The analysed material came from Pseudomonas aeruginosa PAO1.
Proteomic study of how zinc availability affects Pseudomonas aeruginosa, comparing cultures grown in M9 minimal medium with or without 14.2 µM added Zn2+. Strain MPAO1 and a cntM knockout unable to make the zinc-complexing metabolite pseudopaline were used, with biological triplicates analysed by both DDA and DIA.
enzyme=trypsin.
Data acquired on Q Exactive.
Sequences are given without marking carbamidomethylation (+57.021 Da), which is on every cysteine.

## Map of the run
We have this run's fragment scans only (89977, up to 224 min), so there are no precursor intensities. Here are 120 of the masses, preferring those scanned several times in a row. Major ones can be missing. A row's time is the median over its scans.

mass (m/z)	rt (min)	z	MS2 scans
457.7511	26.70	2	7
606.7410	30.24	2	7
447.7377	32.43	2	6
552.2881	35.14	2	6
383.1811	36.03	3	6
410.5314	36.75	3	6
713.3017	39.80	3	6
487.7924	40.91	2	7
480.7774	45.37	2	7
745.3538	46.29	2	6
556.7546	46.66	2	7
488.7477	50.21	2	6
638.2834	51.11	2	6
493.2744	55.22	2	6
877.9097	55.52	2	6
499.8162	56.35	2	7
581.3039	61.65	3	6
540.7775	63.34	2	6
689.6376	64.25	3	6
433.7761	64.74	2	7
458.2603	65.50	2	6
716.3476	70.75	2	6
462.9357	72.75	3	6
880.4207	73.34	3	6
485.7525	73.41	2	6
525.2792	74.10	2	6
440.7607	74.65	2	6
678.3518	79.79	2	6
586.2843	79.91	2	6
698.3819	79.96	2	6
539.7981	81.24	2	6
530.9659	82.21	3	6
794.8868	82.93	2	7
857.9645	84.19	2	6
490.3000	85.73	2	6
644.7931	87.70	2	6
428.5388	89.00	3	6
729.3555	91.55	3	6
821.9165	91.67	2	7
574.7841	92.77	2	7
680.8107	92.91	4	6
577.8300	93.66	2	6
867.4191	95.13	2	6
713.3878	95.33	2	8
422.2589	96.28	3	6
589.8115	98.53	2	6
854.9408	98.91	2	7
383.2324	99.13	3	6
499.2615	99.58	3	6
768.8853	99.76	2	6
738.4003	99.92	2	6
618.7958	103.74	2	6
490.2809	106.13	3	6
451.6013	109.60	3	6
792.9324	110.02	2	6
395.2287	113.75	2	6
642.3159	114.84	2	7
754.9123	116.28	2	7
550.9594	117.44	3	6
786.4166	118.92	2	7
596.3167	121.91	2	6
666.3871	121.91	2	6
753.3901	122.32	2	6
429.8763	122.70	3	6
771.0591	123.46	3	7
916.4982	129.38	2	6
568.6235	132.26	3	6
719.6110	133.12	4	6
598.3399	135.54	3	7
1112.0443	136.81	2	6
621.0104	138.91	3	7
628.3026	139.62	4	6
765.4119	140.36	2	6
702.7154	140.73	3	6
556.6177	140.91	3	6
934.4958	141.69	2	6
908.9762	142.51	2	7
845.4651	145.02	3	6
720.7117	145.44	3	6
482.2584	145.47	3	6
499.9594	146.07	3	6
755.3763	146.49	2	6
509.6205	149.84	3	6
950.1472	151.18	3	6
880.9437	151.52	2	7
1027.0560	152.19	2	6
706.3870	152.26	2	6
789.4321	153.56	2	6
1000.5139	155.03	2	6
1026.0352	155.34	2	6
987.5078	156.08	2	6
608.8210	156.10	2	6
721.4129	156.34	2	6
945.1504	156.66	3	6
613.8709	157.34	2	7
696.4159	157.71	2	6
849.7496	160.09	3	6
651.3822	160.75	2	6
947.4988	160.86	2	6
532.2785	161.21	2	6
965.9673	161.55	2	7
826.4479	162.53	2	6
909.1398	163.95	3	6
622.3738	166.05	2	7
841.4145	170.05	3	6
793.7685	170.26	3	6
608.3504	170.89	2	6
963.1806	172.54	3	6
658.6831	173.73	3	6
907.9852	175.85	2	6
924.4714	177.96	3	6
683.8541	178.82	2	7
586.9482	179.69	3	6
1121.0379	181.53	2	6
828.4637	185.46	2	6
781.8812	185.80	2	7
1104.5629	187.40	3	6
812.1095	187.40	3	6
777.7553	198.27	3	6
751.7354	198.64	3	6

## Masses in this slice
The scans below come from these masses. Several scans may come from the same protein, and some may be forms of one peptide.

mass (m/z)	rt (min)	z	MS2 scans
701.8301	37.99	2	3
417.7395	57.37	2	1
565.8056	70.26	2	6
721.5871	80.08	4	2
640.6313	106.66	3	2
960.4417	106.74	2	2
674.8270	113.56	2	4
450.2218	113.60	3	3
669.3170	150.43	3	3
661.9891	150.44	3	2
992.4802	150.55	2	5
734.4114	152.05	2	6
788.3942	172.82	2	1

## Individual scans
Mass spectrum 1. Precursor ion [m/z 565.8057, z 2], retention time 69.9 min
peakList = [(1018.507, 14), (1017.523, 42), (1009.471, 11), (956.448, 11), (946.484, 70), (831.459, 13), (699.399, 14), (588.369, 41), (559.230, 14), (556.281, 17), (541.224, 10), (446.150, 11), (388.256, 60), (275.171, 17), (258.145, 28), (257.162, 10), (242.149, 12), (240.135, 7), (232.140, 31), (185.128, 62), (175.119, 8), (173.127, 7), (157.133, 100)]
Possible identities:
#1 LADDQSLLQK | 99%
Assignments:
- 157.133: a2
- 946.484: y8
- 185.128: b2
- 388.256: y3
- 1017.523: y9
- 588.369: y5
- 258.145: y2-17
- 275.171: y2
- 699.399: y6-17
- 831.459: y7
- 242.149: LQ internal
- 446.150: DDQS internal
- 257.162: y2-18

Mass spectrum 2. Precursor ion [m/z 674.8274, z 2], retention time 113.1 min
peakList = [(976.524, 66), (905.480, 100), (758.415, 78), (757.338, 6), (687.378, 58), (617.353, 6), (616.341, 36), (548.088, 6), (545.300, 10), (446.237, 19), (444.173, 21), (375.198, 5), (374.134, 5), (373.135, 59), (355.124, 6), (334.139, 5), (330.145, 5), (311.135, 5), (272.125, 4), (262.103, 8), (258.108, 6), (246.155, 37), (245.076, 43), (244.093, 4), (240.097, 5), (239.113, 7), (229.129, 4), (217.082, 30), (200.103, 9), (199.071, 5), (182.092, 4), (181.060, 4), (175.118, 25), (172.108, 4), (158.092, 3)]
Possible identities:
#1 DEQAFAAAVAEAR | 99%
Assignments:
- 905.480: y9
- 758.415: y8
- 976.524: y10
- 373.135: b3
- 687.378: y7
- 245.076: b2
- 246.155: y2
- 616.341: y6
- 217.082: a2
- 175.118: y1
- 444.173: b4
- 446.237: y4
- 545.300: y5
- 200.103: QA internal
- 258.108: EQ internal
- 355.124: b3-18
- 375.198: y3
- 240.097: EQ-18 internal
- 229.129: y2-17
- 172.108: QA-28 internal
- 272.125: AEA internal
- 158.092: y1-17

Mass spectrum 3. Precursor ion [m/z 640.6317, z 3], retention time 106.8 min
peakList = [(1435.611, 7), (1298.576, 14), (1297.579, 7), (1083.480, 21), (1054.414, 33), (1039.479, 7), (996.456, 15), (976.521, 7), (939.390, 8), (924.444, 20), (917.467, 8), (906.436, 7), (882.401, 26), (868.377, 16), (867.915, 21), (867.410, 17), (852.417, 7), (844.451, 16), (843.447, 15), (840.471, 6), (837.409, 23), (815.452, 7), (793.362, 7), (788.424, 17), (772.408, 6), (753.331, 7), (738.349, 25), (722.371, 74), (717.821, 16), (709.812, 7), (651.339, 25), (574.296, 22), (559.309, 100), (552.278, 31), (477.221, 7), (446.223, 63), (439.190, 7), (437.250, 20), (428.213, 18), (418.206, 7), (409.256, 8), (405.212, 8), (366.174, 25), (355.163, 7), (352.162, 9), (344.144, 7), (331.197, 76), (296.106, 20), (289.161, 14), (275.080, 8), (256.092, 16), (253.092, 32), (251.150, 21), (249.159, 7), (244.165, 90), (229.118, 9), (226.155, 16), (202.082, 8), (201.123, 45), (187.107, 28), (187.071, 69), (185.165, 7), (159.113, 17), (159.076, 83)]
Possible identities:
#1 GESVLHDVSNCYIDSPK | 99%
Assignments:
- 559.309: y5
- 244.165: y2
- 159.076: a2
- 331.197: y3
- 722.371: y6
- 187.071: b2
- 446.223: y4
- 201.123: ID-28 internal
- 253.092: HD internal
- 187.107: SV internal
- 882.401: y7
- 366.174: LHD internal
- 738.349: b7
- 837.409: b8
- 251.150: LH internal
- 1083.480: y9
- 867.915: y15^2 13C
- 437.250: SVLH internal
- 924.444: b9
- 428.213: y4-18
- 867.410: y15^2
- 159.113: SV-28 internal
- 717.821: y12^2
- 226.155: y2-18
- 256.092: b3-18
- 996.456: y8
- 352.162: HDV internal
- 229.118: ID internal
- 202.082: SN internal
- 275.080: NC internal
- 355.163: b4-18
- 1297.579: y11
- 906.436: b9-18
- 439.190: HDVS internal

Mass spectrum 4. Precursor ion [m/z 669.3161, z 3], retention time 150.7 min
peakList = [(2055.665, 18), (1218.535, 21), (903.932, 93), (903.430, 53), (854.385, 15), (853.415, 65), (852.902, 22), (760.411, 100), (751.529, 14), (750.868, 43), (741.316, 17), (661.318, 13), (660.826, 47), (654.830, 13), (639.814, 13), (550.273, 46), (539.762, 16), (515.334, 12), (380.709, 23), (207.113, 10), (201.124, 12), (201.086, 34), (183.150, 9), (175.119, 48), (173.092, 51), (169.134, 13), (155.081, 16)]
Possible identities:
#1 AETGFGYIEQGAPLGNGFR plus a sodium ion in place of a proton (+21.982 Da), site not determined | 40%
Assignments:
- 760.411: y7
- 903.932: y17^2 13C
- 903.430: y17^2
- 173.092: a2
- 175.119: y1
- 550.273: y5
- 750.868: y14^2
- 201.086: b2
- 380.709: y7^2
- 852.902: y16^2

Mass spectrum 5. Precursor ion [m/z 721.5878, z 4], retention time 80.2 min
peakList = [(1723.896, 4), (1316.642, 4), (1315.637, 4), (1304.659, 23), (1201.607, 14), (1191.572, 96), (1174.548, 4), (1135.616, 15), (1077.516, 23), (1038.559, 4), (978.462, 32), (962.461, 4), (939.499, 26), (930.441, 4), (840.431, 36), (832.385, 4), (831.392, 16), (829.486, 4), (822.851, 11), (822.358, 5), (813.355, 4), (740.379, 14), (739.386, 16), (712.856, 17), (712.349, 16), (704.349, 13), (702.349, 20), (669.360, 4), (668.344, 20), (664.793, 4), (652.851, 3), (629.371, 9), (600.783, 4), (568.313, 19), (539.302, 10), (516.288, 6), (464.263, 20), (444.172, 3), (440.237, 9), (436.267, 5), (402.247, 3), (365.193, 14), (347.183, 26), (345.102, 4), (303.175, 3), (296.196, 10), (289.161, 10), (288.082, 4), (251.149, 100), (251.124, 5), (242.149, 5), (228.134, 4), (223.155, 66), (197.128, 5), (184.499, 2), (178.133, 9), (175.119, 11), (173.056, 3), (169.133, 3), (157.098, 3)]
Possible identities: no peptide assigned

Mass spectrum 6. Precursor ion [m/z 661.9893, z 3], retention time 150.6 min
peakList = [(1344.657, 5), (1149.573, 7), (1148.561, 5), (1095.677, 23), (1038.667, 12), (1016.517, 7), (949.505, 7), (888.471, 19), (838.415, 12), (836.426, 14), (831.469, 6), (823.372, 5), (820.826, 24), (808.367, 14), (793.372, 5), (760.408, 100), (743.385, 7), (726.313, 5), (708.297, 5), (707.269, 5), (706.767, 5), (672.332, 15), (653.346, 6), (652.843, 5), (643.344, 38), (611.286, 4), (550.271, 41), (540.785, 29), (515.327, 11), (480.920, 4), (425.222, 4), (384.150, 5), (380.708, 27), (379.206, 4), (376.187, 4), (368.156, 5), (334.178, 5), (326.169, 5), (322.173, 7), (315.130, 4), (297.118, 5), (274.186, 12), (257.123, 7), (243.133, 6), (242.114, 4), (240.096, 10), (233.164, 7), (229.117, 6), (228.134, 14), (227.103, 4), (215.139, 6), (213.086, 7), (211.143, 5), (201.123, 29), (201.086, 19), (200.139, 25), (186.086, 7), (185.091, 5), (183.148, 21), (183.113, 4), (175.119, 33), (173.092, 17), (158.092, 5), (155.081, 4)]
Possible identities:
#1 AETGFGYIEQGAPLGNGFR | 90%
Assignments:
- 760.408: y7
- 550.271: y5
- 175.119: y1
- 380.708: y7^2
- 201.086: b2
- 888.471: y9
- 173.092: a2
- 257.123: QGA internal
- 1016.517: y10
- 743.385: y7-17
- 297.118: EQG-18 internal
- 708.297: b7-18
- 158.092: y1-17
- 726.313: b7
- 379.206: y3
- 315.130: EQG internal

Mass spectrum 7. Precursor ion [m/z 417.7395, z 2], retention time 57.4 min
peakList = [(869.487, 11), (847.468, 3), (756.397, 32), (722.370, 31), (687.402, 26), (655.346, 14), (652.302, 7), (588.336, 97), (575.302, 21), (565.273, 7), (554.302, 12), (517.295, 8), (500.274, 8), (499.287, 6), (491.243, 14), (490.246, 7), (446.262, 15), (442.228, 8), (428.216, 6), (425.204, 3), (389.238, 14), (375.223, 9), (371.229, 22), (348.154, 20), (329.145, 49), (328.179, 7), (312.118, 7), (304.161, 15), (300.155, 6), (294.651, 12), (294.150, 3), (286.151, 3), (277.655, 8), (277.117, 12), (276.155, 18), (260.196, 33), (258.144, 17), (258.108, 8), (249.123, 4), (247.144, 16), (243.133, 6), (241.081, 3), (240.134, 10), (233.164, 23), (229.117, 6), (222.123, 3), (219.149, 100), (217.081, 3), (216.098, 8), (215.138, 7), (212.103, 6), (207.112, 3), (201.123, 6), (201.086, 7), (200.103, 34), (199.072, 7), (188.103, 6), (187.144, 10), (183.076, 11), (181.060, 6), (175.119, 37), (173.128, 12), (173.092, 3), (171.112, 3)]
Possible identities:
#1 FVAQELK | 99%
Assignments:
- 219.149: a2
- 588.336: y5
- 329.145: AQE internal
- 260.196: y2
- 687.402: y6
- 371.229: y3-18
- 247.144: b2
- 389.238: y3
- 500.274: y4-17
- 442.228: AQEL internal
- 517.295: y4
- 428.216: VAQE internal
- 499.287: y4-18
Probable co-eluting peptide: APNTLTTHLER [z=3] - y1 175.119, y2 304.161, y4 554.302, y5 655.346, y6 756.397, y7 869.487

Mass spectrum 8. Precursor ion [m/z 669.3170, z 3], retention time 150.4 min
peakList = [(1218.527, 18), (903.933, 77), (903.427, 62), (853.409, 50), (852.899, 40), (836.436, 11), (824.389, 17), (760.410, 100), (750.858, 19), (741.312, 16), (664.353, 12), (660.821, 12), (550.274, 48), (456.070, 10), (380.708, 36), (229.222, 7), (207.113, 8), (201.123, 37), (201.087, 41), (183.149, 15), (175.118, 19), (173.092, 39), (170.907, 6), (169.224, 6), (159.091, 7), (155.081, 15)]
Possible identities:
#1 AETGFGYIEQGAPLGNGFR with a sodium ion in place of a proton (+21.982 Da); the site is not settled | 40%
Assignments:
- 760.410: y7
- 903.933: y17^2 13C
- 903.427: y17^2
- 550.274: y5
- 201.087: b2
- 852.899: y16^2
- 173.092: a2
- 380.708: y7^2
- 175.118: y1
- 750.858: y14^2
- 824.389: y15^2

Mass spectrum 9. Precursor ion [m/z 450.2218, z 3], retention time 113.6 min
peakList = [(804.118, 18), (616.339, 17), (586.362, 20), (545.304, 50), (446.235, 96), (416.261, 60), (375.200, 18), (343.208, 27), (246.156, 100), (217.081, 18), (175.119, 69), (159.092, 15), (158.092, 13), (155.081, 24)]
The same neutral mass as scan 2, at another charge and at about the same time. Shared peaks include scan 2's y1, y2, y3, y4, y5 and y6.
Possible identities:
#1 DEQAFAAAVAEAR | 99%
Assignments:
- 246.156: y2
- 446.235: y4
- 175.119: y1
- 545.304: y5
- 217.081: a2
- 375.200: y3
- 616.339: y6
- 158.092: y1-17

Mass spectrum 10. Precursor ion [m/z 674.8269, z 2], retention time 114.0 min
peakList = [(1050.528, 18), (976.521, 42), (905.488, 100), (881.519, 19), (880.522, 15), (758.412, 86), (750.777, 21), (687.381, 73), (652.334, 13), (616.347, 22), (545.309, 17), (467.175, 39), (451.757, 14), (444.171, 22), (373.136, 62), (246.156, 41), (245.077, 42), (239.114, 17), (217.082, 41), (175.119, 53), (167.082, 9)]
Same precursor as scan 2. Recurring here: that scan's y1, y2, y5, y6, y7, y8, y9 and y10.
Possible identities:
#1 DEQAFAAAVAEAR | 99%
Assignments:
- 905.488: y9
- 758.412: y8
- 687.381: y7
- 373.136: b3
- 175.119: y1
- 976.521: y10
- 245.077: b2
- 246.156: y2
- 217.082: a2
- 444.171: b4
- 616.347: y6
- 545.309: y5

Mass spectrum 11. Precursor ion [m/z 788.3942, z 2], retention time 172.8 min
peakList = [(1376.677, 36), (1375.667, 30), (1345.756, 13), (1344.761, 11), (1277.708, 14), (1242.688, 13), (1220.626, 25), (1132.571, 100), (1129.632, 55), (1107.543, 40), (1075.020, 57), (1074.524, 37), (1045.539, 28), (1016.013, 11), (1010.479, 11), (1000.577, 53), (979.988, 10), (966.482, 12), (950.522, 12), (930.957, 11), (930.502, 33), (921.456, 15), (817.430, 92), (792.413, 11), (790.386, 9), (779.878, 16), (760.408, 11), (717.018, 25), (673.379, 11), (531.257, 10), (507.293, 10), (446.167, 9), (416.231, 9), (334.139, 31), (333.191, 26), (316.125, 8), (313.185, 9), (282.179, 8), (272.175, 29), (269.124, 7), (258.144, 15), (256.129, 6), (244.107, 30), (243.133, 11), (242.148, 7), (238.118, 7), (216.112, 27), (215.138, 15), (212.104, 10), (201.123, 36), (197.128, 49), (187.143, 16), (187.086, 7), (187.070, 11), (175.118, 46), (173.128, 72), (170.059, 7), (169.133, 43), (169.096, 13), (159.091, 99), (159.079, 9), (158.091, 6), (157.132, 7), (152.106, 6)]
Possible identities:
#1 SIGWSDIGSWQALR | 90%
Assignments:
- 1132.571: y10
- 159.091: imm(W)
- 817.430: y7
- 173.128: a2
- 175.118: y1
- 201.123: b2
- 1376.677: y12 13C
- 1375.667: y12
- 1045.539: y9
- 779.878: prec-17^2
- 258.144: b3
- 760.408: y6
- 673.379: y5
- 531.257: b5
- 446.167: GWSD internal
- 313.185: QAL internal
- 158.091: y1-17

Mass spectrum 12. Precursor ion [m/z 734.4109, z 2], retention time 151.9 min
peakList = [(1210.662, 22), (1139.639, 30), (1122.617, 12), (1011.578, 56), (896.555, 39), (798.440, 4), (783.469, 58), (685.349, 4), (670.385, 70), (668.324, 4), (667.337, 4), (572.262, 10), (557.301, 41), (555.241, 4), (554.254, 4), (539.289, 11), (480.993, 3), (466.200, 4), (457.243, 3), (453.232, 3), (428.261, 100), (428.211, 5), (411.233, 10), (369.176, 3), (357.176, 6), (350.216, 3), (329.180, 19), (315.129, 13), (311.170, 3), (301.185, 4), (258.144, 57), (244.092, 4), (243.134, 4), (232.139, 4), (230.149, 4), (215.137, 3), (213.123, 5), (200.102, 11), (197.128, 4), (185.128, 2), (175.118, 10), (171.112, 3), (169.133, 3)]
Possible identities:
#1 SGLAQDLLLEPVGR | 99%
Assignments:
- 428.261: y4
- 670.385: y6
- 783.469: y7
- 258.144: b3
- 1011.578: y9
- 557.301: y5
- 896.555: y8
- 1139.639: y10
- 1210.662: y11
- 329.180: b4
- 315.129: AQD internal
- 1122.617: y10-17
- 539.289: y5-18
- 200.102: AQ internal
- 175.118: y1
- 411.233: y4-17
- 572.262: b6
- 357.176: QDL internal
- 428.211: LAQD internal
- 232.139: y2
- 554.254: b6-18
- 798.440: b8
- 667.337: b7-18
- 230.149: a3
- 668.324: b7-17
- 301.185: a4
- 555.241: b6-17
- 244.092: QD internal
- 243.134: LE internal
- 197.128: PV internal
- 685.349: b7
- 215.137: LE-28 internal
- 457.243: b5
- 311.170: b4-18
- 169.133: PV-28 internal
- 171.112: GL internal
- 185.128: LA internal

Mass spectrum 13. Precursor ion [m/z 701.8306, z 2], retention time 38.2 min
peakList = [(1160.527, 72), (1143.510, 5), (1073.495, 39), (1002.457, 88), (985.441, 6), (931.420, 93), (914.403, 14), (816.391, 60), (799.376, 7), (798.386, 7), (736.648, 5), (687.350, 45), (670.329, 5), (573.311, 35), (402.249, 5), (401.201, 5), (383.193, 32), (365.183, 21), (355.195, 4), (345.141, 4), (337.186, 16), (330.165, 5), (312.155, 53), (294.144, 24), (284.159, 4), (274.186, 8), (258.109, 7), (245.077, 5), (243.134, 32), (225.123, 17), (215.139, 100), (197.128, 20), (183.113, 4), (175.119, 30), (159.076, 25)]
Possible identities:
#1 ELSAADENGNQVR | 99%
Assignments:
- 215.139: a2
- 931.420: y8
- 1002.457: y9
- 1160.527: y11
- 816.391: y7
- 312.155: b3-18
- 687.350: y6
- 1073.495: y10
- 573.311: y5
- 243.134: b2
- 383.193: b4-18
- 175.119: y1
- 159.076: SA internal
- 225.123: b2-18
- 914.403: y8-17
- 274.186: y2
- 799.376: y7-17
- 798.386: y7-18
- 258.109: AAD internal
- 985.441: y9-17
- 401.201: b4
- 1143.510: y11-17
- 402.249: y3
- 330.165: b3
- 670.329: y6-17
- 245.077: DE internal
- 345.141: SAAD internal

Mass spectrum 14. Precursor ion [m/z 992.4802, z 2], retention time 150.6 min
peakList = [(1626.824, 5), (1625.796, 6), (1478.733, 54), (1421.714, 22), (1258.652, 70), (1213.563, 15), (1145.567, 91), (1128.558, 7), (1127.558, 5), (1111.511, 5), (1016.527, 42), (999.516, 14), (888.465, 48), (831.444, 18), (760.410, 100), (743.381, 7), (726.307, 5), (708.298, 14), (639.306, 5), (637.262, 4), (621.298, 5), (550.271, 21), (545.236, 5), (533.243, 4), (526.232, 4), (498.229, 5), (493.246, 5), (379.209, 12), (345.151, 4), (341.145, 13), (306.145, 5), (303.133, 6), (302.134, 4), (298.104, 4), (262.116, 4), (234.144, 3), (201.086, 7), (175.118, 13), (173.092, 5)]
Same neutral mass as scan 6, in a different charge state and at about the same time. Recurring here: that scan's b2, b7, y1, y3, y5, y7, y9 and y10.
Possible identities:
#1 AETGFGYIEQGAPLGNGFR | 99%
Assignments:
- 760.410: y7
- 1145.567: y11
- 1258.652: y12
- 1478.733: y14
- 888.465: y9
- 1016.527: y10
- 1421.714: y13
- 550.271: y5
- 831.444: y8
- 708.298: b7-18
- 341.145: b4-18
- 175.118: y1
- 379.209: y3
- 743.381: y7-17
- 1128.558: y11-18 13C
- 201.086: b2
- 1625.796: y15
- 726.307: b7
- 1127.558: y11-18
- 173.092: a2
- 545.236: b6-18
- 306.145: TGF internal
- 493.246: y4
- 533.243: y5-17
- 262.116: GFG internal
- 302.134: b3

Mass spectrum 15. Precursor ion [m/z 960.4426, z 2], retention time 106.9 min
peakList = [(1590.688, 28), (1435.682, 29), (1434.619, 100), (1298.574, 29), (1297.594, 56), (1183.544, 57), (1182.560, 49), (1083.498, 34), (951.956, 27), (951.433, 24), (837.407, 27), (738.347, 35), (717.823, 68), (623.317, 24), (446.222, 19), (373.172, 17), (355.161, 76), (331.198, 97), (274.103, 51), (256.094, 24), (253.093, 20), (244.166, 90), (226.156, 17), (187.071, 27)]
Same neutral mass as scan 3, at another charge and at about the same time. Shared peaks include scan 3's b7, b8, y2, y3, y4, y9, y11 and y12^2.
Possible identities:
#1 GESVLHDVSNCYIDSPK | 99%
Assignments:
- 1434.619: y12
- 331.198: y3
- 244.166: y2
- 355.161: b4-18
- 717.823: y12^2
- 1297.594: y11
- 274.103: b3
- 1182.560: y10
- 738.347: b7
- 1083.498: y9
- 837.407: b8
- 187.071: b2
- 951.433: prec-18^2
- 623.317: b6
- 256.094: b3-18
- 253.093: HD internal
- 446.222: y4
- 226.156: y2-18
- 373.172: b4

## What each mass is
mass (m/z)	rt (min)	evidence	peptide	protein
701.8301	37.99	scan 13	ELSAADENGNQVR	pslB
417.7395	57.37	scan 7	FVAQELK	pslB
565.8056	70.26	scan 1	LADDQSLLQK	pslB
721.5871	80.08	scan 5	unknown	-
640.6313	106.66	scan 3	GESVLHDVSNCYIDSPK	pslB
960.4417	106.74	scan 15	GESVLHDVSNCYIDSPK	pslB
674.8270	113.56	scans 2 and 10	DEQAFAAAVAEAR	pslB
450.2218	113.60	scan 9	DEQAFAAAVAEAR	pslB
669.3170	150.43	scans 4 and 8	AETGFGYIEQGAPLGNGFR with a sodium ion in place of a proton (+21.982 Da); the site is not settled (only a guess)	pslB, if the peptide is right
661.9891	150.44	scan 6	AETGFGYIEQGAPLGNGFR	pslB
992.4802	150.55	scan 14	AETGFGYIEQGAPLGNGFR	pslB
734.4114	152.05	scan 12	SGLAQDLLLEPVGR	pslB
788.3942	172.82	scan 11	SIGWSDIGSWQALR	pslB

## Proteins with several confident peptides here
- Scans 1, 2, 3, 6, 7, 9, 10, 11, 12, 13, 14 and 15: 8 peptides of Alginate biosynthesis protein AlgA (pslB, Q9I1N7). These scans cover residues 35-44, 80-93, 127-139, 157-175, 276-319 and 352-358 of its 488 residues. Scans 4 and 8 may belong here too.